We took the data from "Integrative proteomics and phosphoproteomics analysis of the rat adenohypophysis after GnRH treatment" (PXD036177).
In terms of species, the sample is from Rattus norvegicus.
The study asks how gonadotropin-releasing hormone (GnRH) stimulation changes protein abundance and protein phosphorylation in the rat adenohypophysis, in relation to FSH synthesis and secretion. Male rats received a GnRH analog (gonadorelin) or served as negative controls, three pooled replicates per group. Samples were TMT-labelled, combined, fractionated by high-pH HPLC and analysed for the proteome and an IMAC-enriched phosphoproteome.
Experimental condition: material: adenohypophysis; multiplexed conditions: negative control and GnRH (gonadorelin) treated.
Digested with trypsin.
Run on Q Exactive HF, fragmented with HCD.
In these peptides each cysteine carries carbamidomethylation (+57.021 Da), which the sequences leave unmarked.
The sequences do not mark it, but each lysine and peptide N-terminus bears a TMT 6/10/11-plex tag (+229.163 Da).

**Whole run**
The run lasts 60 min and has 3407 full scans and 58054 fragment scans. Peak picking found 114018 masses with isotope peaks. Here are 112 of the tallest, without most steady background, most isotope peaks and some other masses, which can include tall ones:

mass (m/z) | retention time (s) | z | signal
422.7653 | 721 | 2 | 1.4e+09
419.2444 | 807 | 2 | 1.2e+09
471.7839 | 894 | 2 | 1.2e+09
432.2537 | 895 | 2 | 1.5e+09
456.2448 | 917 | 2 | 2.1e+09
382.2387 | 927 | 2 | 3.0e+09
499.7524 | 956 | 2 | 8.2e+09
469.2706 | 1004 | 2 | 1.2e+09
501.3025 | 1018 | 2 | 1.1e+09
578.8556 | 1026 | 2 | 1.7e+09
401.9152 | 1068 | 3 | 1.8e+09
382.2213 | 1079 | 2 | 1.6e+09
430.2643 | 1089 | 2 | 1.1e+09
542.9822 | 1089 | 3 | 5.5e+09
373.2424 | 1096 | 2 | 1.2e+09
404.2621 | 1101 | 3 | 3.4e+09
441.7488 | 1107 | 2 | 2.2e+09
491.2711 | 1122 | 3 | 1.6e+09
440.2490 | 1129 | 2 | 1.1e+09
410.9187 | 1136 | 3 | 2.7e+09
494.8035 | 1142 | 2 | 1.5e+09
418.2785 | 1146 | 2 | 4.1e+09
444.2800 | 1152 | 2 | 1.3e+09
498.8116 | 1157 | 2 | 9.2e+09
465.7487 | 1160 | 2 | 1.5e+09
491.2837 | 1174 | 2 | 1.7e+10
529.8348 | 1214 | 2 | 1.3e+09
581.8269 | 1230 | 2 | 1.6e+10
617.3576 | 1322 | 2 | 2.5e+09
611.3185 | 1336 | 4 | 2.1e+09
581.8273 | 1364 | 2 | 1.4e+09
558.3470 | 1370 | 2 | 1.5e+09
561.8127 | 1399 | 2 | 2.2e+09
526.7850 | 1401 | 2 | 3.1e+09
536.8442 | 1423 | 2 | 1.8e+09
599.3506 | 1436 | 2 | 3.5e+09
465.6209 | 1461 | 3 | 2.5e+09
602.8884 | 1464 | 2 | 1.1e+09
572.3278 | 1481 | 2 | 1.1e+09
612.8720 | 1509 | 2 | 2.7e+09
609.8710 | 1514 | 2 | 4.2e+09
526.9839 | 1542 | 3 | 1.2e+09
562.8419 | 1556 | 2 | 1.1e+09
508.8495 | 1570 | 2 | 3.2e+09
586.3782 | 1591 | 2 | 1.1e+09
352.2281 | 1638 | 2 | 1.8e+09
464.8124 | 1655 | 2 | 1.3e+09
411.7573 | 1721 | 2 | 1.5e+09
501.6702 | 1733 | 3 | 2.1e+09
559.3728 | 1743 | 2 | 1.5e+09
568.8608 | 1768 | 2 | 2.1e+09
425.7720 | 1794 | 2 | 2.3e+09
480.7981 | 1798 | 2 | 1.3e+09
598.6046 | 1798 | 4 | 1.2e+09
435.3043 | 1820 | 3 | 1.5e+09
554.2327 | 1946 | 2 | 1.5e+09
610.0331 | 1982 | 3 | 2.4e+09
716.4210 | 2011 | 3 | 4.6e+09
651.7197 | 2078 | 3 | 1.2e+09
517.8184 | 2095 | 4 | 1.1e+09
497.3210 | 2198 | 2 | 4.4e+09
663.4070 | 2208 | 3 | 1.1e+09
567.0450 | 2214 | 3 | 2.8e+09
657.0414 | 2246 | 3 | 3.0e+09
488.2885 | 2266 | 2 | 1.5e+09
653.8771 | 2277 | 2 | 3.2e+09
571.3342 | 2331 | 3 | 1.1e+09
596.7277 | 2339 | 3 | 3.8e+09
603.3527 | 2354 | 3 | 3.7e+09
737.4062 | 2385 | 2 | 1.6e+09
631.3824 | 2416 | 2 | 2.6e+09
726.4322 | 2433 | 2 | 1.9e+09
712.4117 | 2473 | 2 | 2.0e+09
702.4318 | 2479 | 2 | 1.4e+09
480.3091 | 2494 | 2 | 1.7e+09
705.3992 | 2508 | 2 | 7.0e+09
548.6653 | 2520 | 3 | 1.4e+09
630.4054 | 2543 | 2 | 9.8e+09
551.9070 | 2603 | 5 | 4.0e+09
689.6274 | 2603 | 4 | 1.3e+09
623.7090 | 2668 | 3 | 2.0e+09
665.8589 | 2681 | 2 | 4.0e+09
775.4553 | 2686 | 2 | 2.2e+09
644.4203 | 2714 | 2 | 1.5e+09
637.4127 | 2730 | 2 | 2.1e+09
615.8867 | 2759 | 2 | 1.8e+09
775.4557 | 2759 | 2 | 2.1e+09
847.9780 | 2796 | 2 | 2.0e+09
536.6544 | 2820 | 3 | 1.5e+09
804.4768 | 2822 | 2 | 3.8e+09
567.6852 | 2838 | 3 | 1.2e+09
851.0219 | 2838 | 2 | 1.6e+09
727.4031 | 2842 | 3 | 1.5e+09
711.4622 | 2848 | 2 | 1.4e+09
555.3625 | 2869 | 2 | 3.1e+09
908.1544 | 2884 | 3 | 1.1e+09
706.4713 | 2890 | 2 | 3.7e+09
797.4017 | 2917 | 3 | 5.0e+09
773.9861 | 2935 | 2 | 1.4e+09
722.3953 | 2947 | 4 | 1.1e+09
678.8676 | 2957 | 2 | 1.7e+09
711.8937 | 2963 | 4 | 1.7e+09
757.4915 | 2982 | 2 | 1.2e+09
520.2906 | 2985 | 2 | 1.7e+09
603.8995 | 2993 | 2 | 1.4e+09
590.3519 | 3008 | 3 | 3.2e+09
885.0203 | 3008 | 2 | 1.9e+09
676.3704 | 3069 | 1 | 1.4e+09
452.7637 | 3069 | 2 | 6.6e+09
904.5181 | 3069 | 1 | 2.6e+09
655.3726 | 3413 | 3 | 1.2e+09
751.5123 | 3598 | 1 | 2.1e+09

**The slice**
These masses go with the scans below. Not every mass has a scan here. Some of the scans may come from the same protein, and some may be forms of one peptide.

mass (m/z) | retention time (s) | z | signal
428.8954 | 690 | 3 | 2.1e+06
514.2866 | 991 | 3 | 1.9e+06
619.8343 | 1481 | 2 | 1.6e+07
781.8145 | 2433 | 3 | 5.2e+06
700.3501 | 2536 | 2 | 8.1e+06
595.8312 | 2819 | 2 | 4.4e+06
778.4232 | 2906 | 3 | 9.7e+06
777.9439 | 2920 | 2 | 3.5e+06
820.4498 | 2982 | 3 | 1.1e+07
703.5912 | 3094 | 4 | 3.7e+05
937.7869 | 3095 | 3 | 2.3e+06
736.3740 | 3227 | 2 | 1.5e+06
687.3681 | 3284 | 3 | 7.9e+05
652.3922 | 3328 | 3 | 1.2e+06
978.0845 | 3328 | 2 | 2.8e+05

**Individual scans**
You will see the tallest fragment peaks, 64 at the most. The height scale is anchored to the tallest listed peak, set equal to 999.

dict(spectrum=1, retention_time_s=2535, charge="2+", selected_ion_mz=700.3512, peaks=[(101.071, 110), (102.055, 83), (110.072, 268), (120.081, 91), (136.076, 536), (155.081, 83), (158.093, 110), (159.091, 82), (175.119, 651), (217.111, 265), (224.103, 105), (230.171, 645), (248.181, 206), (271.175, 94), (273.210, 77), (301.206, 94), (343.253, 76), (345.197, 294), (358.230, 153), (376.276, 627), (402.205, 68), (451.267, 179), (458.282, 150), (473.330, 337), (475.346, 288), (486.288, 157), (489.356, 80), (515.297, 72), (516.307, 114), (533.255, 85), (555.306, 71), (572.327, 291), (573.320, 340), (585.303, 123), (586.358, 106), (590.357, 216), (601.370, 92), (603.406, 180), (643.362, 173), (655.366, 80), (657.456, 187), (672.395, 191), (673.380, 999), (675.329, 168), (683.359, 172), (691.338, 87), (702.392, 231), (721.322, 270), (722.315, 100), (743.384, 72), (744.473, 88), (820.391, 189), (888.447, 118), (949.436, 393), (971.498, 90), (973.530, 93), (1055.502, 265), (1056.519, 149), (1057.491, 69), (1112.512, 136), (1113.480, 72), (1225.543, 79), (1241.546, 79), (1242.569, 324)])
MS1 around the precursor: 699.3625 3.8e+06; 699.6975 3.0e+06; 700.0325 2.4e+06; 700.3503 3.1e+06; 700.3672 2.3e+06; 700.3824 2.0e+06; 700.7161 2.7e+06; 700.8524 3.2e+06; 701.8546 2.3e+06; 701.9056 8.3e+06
Fragment matches:
102.055 Imm-E
136.076 Imm-Y
158.093 y1-NH3
175.119 y1
230.171 whole tag
271.175 y2-NH3
345.197 b1
451.267 y3
533.255 b3
691.338 p-H2O++
721.322 b5
820.391 b6
949.436 b7
1055.502 y9
Peptide call: DGMGMVEYLR - 99%

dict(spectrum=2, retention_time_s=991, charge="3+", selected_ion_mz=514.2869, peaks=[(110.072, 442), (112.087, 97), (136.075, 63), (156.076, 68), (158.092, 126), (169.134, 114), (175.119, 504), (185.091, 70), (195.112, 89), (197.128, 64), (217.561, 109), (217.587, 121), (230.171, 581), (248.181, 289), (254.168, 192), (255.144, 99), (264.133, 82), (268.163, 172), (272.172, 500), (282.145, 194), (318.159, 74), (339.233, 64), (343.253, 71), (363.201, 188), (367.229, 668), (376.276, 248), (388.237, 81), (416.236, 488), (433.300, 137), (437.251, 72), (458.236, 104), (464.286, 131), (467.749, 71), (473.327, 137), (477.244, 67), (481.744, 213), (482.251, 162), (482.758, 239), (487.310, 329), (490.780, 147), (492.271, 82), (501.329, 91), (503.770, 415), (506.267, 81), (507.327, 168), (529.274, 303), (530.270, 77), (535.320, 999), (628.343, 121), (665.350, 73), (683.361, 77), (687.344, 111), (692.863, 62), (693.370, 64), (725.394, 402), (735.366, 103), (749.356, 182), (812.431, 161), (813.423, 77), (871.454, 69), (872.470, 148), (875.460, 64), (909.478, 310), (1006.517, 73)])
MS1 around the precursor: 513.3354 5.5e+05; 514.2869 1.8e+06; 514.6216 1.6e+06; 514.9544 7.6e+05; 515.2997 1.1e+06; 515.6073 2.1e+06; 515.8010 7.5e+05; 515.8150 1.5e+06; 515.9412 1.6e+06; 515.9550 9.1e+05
Fragment matches:
110.072 Imm-H
112.087 Imm-R-NH3
158.092 y1-NH3
169.134 int. PV-CO
175.119 y1
185.091 int. PS
195.112 int. PP
197.128 int. PV
230.171 whole tag
255.144 y2-NH3
264.133 int. PPS-H2O
268.163 b3++
272.172 y2
282.145 int. PPS
339.233 a1
363.201 y7++
367.229 b1
458.236 y4
464.286 b2
503.770 y10++
507.327 a3
529.274 y5
535.320 b3
628.343 y6
725.394 y7
812.431 y8
909.478 y9
Peptide call: HPAPPSPVAGEPR - 99%

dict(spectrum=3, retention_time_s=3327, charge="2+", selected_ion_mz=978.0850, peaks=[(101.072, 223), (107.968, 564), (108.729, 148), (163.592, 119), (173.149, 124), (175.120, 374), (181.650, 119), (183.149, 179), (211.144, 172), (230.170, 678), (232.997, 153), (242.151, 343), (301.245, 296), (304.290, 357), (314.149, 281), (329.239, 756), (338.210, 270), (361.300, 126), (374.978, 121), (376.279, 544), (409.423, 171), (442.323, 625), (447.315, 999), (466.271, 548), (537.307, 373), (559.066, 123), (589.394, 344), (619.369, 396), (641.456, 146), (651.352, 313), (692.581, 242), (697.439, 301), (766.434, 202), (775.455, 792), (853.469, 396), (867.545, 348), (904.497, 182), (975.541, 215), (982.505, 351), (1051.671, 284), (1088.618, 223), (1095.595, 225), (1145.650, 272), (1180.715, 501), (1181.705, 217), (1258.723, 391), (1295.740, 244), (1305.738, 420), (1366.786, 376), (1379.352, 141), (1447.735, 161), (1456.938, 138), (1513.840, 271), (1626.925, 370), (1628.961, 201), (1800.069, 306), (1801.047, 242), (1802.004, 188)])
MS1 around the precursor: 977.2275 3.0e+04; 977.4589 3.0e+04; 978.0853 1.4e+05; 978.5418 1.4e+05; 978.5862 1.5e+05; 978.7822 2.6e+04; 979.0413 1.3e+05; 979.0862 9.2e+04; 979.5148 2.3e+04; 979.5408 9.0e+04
Fragment matches:
101.072 Imm-Q
175.120 y1
230.170 whole tag
242.151 int. ALG
301.245 a1
329.239 b1
442.323 b2
589.394 b3
697.439 y6
775.455 b5
867.545 y8
904.497 b6
975.541 b7
1051.671 y10
1088.618 b8
1145.650 b9
1180.715 y11
1258.723 b10
1295.740 y12
1366.786 y13
1513.840 y14
1626.925 y15
Peptide call: VLFADEALGLPLAQLR - 99%

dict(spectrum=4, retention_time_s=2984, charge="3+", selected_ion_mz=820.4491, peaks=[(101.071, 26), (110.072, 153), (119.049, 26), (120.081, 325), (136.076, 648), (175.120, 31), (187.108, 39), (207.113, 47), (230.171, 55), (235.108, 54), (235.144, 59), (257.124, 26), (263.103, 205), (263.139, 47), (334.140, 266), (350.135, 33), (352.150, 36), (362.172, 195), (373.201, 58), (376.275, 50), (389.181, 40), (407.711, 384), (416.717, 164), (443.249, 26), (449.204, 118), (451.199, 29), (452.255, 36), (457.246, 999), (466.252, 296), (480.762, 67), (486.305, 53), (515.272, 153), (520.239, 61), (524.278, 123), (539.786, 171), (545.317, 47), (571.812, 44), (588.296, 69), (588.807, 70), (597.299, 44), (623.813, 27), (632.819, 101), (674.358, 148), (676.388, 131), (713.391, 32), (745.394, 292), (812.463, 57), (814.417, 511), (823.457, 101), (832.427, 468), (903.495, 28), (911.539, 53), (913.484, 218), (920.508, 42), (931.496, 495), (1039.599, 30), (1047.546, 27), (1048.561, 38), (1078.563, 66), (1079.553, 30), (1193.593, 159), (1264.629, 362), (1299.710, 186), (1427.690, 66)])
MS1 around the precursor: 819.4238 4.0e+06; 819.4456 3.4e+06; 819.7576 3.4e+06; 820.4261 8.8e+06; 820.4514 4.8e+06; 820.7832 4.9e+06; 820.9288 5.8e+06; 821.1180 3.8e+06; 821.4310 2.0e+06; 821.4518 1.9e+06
Fragment matches:
101.071 Imm-Q
110.072 Imm-H
120.081 Imm-F
136.076 Imm-Y
175.120 y1
230.171 whole tag
389.181 int. PYQ
480.762 b6++
515.272 b7-H2O++
524.278 b7++
571.812 b8-H2O++
676.388 b4
713.391 y6
812.463 y7
823.457 b5
911.539 y8
1039.599 y9
1047.546 b7
1299.710 y11
Peptide call: AFLDFHSLPYQVVEVNPVR - 99%

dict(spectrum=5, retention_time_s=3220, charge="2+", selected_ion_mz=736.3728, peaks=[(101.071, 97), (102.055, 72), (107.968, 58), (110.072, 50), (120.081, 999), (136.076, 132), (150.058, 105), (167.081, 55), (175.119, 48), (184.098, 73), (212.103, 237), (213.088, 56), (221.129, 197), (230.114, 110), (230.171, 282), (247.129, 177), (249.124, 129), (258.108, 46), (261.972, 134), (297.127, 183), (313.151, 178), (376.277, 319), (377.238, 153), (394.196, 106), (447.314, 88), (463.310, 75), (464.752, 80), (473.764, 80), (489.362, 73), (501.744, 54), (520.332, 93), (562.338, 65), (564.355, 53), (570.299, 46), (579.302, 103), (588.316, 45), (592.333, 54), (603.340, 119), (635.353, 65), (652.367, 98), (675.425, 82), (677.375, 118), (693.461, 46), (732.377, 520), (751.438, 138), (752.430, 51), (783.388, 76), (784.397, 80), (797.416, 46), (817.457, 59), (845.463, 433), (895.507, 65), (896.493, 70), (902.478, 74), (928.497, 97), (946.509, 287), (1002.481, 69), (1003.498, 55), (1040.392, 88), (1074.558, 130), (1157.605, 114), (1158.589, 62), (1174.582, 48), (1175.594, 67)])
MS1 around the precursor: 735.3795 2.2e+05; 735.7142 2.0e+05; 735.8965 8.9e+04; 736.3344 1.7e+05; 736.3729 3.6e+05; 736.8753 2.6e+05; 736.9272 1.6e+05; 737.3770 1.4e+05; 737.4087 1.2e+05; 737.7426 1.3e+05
Fragment matches:
101.071 Imm-Q
102.055 Imm-E
120.081 Imm-F
150.058 y1
212.103 int. TQ-H2O
221.129 int. TF-CO
230.114 int. TQ
230.171 whole tag
249.124 int. TF
297.127 y2
377.238 b1
603.340 b3
732.377 b4
845.463 b5
928.497 b6-H2O
946.509 b6
1074.558 b7
1157.605 b8-H2O
1158.589 b8-NH3
Peptide call: FPEELTQTFM - 99%

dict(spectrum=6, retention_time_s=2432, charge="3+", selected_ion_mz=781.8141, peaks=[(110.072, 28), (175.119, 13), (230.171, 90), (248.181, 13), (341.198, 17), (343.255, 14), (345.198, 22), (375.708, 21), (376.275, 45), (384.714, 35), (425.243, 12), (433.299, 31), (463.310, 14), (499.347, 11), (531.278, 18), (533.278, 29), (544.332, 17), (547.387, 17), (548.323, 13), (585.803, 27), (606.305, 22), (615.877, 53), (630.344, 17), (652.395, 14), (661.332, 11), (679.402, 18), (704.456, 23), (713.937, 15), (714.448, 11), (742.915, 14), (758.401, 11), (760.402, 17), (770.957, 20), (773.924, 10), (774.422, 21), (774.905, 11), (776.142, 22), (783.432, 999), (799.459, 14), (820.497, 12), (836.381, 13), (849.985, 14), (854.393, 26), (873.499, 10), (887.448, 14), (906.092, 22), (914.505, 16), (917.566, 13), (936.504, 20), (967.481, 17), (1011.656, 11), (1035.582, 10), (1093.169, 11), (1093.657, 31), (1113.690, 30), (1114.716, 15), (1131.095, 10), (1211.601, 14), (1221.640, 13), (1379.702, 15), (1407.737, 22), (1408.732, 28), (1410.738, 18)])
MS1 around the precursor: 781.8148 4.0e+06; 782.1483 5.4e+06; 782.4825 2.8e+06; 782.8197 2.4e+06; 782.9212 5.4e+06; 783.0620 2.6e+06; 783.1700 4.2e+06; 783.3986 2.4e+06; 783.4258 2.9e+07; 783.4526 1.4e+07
Fragment matches:
230.171 whole tag
376.275 y1
463.310 y2
533.278 b3
615.877 b7++
661.332 b4
704.456 y5
713.937 b9++
760.402 b5
770.957 b10++
776.142 p-NH3+++
820.497 b11++
873.499 b6
906.092 y13++
917.566 y7
1113.690 y9
Peptide call: STDQVIKPVNVGALSK - 99%

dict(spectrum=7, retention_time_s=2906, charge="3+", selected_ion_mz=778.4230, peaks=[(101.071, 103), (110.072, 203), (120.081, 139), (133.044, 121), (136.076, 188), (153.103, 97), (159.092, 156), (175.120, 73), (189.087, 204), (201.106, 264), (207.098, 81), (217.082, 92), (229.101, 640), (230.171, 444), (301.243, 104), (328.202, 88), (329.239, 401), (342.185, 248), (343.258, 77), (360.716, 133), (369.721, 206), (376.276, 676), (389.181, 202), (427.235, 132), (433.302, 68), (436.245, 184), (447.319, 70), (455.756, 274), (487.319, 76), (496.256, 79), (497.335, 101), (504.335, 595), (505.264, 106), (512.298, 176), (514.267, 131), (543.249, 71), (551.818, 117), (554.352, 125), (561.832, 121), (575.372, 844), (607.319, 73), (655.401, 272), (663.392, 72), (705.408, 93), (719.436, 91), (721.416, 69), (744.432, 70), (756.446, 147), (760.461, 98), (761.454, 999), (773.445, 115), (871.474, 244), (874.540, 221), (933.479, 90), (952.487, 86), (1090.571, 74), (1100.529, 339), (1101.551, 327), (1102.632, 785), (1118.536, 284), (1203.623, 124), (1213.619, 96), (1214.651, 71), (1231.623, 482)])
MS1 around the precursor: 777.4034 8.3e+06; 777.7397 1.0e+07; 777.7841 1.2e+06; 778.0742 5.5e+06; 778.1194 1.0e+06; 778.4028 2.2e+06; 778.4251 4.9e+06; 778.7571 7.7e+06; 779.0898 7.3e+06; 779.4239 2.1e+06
Fragment matches:
101.071 Imm-Q
133.044 Imm-C(cam)
159.092 Imm-W
189.087 int. TD-CO
201.106 int. PM-CO
217.082 int. TD
229.101 int. PM
230.171 whole tag
301.243 a1
329.239 b1
342.185 int. LPM
376.276 y1
497.335 b3
504.335 y2
551.818 y7++
554.352 b4
575.372 y3
655.401 b5
744.432 y4-NH3
756.446 b6
761.454 y4
871.474 b7
874.540 y5
1100.529 b9-H2O
1102.632 y7
1118.536 b9
1203.623 a10
1213.619 b10-H2O
1231.623 b10
Peptide call: VPAGTTDCSLPMIWAQK - 99%

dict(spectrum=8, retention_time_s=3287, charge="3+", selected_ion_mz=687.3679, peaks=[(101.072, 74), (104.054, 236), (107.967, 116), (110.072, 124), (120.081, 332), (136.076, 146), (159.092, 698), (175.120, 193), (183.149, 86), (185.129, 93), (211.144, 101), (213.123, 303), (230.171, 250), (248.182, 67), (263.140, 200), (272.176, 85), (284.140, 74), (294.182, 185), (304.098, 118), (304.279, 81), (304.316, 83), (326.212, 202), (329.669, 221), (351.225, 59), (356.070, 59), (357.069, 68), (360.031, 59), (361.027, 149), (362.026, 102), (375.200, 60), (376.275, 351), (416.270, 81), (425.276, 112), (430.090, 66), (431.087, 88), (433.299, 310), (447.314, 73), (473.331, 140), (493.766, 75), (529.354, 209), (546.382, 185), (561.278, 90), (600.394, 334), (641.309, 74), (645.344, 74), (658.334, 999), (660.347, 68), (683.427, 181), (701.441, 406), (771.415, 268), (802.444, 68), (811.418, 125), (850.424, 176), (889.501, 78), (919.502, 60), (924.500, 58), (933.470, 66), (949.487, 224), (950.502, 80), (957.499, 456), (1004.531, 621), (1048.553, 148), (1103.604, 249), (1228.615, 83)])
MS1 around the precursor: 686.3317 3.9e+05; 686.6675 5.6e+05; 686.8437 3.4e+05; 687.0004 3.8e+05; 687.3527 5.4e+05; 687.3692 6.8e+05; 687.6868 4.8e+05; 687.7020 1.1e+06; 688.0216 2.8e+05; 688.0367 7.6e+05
Fragment matches:
104.054 Imm-M
159.092 Imm-W
175.120 y1
183.149 int. LP-CO
185.129 int. IA
211.144 int. LP
230.171 whole tag
284.140 int. PW
304.098 int. MGD
329.669 y5++
375.200 y3
416.270 b2
529.354 b3
561.278 y4
600.394 b4
641.309 y5-NH3
658.334 y5
683.427 b5-H2O
701.441 b5
771.415 y6
889.501 b7
957.499 y7
1004.531 b8
1103.604 b9
1228.615 y10
Peptide call: SVIATMGDVWLPWAER - 99%

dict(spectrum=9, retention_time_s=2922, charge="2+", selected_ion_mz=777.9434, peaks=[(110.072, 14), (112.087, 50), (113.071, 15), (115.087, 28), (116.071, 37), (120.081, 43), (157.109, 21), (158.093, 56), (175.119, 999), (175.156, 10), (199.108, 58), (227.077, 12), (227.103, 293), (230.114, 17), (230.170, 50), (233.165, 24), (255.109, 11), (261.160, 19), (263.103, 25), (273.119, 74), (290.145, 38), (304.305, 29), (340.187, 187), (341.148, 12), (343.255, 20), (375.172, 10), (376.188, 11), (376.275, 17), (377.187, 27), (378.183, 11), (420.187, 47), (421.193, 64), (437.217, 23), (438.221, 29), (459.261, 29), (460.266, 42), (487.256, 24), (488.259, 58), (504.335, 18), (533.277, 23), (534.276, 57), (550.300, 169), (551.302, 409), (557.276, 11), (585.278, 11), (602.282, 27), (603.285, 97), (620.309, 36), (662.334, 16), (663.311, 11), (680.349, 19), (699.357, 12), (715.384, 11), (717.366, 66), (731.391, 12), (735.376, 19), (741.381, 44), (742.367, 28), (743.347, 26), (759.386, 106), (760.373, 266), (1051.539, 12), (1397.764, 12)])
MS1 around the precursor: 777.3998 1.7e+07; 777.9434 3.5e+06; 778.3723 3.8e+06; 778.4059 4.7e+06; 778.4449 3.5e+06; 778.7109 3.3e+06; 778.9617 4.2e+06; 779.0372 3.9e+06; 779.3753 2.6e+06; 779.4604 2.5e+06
Fragment matches:
230.170 whole tag
376.275 y1
504.335 y2
1051.539 b6
Peptide call: YWLMLDQK - 45%

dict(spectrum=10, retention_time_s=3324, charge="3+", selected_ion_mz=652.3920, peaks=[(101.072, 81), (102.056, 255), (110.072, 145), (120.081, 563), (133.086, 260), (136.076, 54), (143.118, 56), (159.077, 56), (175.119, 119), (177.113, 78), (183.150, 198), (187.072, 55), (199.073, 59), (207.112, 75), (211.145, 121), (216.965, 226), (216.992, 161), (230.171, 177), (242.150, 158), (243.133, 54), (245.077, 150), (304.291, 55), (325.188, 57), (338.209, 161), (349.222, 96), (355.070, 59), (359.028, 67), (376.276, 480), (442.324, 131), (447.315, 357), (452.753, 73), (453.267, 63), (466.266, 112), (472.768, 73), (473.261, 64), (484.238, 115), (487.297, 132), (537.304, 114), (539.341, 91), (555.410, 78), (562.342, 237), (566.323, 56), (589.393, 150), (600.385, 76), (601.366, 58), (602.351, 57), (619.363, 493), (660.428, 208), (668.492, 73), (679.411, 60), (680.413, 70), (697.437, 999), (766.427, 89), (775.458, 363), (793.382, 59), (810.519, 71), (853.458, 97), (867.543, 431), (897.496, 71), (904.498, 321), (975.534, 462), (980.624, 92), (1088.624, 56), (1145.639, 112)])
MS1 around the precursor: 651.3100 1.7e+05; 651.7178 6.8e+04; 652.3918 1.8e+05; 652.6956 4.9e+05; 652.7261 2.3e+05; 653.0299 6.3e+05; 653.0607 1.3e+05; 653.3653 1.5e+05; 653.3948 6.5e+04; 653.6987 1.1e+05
The same neutral mass as scan 3, at another charge and at about the same time. The peaks in common include that scan's b5, b6, b7, b8, b9, y1, y6 and y8.
Fragment matches:
101.072 Imm-Q
102.056 Imm-E
120.081 Imm-F
159.077 int. AD-CO
175.119 y1
183.150 int. LP-CO
187.072 int. AD
211.145 int. LP
230.171 whole tag
242.150 int. QL
245.077 int. DE
349.222 y6++
442.324 b2
487.297 y4
589.393 b3
600.385 y5
660.428 b4
680.413 y6-NH3
697.437 y6
775.458 b5
810.519 y7
867.543 y8
904.498 b6
975.534 b7
980.624 y9
1088.624 b8
1145.639 b9
Peptide call: VLFADEALGLPLAQLR - 99%

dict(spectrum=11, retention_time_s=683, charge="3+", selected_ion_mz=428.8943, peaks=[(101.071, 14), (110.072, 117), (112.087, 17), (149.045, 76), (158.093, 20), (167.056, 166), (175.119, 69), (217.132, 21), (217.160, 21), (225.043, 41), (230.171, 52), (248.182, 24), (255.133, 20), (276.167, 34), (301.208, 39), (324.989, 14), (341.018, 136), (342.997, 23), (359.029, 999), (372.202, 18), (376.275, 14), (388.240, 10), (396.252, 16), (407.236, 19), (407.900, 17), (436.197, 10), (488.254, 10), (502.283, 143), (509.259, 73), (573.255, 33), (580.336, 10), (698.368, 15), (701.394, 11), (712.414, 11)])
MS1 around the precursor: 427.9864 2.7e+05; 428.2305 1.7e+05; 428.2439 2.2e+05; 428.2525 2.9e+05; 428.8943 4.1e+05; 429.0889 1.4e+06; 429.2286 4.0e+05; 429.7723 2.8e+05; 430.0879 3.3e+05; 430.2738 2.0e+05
Fragment matches:
110.072 Imm-H
112.087 Imm-R-NH3
158.093 y1-NH3
175.119 y1
230.171 whole tag
372.202 y3-CH4SO
388.240 b2
436.197 y3
502.283 b3
509.259 y4-CH4SO
573.255 y4
712.414 b5
Peptide call: GTNPLHM(+15.99)NR - 99%

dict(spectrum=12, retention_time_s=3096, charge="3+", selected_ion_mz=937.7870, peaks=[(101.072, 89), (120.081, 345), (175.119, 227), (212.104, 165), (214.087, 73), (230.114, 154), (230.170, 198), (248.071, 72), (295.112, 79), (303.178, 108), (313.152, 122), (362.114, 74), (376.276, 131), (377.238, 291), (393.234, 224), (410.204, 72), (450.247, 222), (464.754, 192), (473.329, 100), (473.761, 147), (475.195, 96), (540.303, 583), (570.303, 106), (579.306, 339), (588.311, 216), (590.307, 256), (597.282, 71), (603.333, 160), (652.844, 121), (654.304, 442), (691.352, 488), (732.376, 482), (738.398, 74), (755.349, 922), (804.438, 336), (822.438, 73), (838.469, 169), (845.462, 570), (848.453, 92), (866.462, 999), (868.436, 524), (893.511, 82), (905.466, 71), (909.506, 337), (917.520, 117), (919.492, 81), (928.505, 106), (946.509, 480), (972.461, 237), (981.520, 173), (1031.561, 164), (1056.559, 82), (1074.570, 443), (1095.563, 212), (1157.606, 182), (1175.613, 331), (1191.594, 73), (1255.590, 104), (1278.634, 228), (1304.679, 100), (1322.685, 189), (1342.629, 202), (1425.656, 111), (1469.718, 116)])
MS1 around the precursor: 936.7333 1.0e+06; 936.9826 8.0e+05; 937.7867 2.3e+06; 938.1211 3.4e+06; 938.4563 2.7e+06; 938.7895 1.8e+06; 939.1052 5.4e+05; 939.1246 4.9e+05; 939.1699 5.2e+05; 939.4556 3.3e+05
Relative to scan 5, this peptide measures about 1339.61 Da heavier. The peaks in common include scan 5's b1, b3, b4, b5, b6 and b7.
Fragment matches:
101.072 Imm-Q
120.081 Imm-F
175.119 y1
212.104 int. TQ-H2O
230.114 int. TQ
230.170 whole tag
248.071 int. SC
295.112 int. FM(+15.99)
303.178 y2
362.114 int. SCN
377.238 b1
450.247 y3
475.195 int. SCNL
590.307 y5-CH4SO
597.282 y4
603.333 b3
654.304 y5
691.352 y6-CH4SO
732.376 b4
755.349 y6
804.438 y7-CH4SO
845.462 b5
868.436 y7
917.520 y8-CH4SO
928.505 b6-H2O
946.509 b6
981.520 y8
1031.561 y9-CH4SO
1056.559 b7-H2O
1074.570 b7
1095.563 y9
1157.606 b8-H2O
1175.613 b8
1191.594 y10-CH4SO
1255.590 y10
1278.634 y11-CH4SO
1304.679 b9-H2O
1322.685 b9
1342.629 y11
1425.656 y12-CH4SO
1469.718 b10
Peptide call: FPEELTQTFM(+15.99)SCNLITGM(+15.99)FQR - 99%

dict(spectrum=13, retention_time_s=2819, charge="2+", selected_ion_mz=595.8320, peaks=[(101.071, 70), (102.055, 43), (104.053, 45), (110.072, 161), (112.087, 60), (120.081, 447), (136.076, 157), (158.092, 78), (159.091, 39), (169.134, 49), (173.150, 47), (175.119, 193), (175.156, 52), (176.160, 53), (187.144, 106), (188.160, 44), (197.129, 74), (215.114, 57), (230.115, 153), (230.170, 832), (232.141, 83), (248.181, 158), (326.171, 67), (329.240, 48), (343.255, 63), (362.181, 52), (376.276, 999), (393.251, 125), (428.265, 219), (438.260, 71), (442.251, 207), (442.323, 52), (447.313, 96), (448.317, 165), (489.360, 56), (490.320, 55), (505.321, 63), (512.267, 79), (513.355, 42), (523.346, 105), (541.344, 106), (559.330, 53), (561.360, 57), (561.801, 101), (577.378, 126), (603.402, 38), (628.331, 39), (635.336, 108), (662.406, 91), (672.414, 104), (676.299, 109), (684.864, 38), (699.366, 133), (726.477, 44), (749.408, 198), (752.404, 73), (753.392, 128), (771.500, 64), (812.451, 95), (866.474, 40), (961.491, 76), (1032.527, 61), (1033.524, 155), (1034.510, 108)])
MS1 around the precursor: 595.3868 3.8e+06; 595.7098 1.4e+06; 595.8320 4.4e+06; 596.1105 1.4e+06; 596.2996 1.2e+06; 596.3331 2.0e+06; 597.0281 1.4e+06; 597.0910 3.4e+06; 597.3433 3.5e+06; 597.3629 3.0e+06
Fragment matches:
112.087 Imm-R-NH3
120.081 Imm-F
158.092 y1-NH3
159.091 Imm-W
175.119 y1
215.114 y2-NH3
230.170 whole tag
232.141 y2
362.181 y3-NH3
442.251 b2
628.331 b3
699.366 b4
749.408 y6
812.451 b5
Peptide call: PDWAIFGR - 99%

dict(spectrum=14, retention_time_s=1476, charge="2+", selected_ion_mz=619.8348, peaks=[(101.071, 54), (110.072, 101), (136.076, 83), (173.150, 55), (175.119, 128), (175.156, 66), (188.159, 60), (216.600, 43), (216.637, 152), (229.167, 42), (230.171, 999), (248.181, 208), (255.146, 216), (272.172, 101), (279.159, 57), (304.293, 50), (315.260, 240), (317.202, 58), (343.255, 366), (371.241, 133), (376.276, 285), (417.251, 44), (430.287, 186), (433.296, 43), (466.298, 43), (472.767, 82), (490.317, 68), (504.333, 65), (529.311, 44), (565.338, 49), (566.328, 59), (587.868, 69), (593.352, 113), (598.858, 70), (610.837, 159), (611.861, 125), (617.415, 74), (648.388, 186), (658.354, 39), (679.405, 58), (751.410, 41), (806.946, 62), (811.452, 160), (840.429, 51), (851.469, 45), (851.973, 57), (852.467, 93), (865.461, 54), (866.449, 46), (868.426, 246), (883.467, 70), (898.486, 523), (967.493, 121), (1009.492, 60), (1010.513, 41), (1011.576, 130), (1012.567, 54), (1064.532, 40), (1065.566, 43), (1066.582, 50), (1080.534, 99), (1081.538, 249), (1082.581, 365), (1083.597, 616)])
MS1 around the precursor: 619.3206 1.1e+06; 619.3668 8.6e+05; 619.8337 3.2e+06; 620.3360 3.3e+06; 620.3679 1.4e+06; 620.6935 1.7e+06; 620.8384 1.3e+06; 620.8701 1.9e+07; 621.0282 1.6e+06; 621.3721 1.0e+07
Fragment matches:
175.119 y1
230.171 whole tag
255.146 y2-NH3
272.172 y2
317.202 b1
371.241 y3
840.429 a6
868.426 b6
967.493 b7
Peptide call: STSFSEVPR - 90%

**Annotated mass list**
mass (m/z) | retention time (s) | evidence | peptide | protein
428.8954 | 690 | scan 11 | GTNPLHM(+15.99)NR | Ppp1r3f
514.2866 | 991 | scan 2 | HPAPPSPVAGEPR | Ppp1r3f
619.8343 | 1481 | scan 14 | STSFSEVPR | Svil
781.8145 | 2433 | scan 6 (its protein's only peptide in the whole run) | STDQVIKPVNVGALSK | Tpst1 (rests on one peptide)
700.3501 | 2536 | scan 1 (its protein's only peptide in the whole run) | DGMGMVEYLR | Srsf9 (rests on one peptide)
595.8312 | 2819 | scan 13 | PDWAIFGR | Svil
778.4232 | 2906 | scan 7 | VPAGTTDCSLPMIWAQK | Ro60
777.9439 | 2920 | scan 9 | YWLMLDQK (only a guess) | Ptges2, if the peptide is right
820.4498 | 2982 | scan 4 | AFLDFHSLPYQVVEVNPVR | Ptges2
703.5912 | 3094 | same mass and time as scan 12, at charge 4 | FPEELTQTFM(+15.99)SCNLITGM(+15.99)FQR | Eef1g
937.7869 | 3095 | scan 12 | FPEELTQTFM(+15.99)SCNLITGM(+15.99)FQR | Eef1g
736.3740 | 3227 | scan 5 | FPEELTQTFM | Eef1g
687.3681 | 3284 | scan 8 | SVIATMGDVWLPWAER | Ppp1r3f
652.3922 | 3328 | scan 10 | VLFADEALGLPLAQLR | Ppp1r3f
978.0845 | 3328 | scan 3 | VLFADEALGLPLAQLR | Ppp1r3f

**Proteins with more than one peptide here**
- Scans 2, 3, 8, 10 and 11: 4 peptides of Protein phosphatase 1, regulatory subunit 3F (Ppp1r3f, A0A8I6AHW4). These scans cover residues 13-25, 37-52, 611-626 and 652-660 of its 801 residues.
- Scans 5 and 12: 2 peptides of Elongation factor 1-gamma (Eef1g, Q68FR6). These scans cover residues 328-348 of its 437 residues.
- Scans 13 and 14: 2 peptides of Supervillin (Svil, A0A8I6GFU3). These scans cover residues 304-312 and 1696-1703 of its 2252 residues.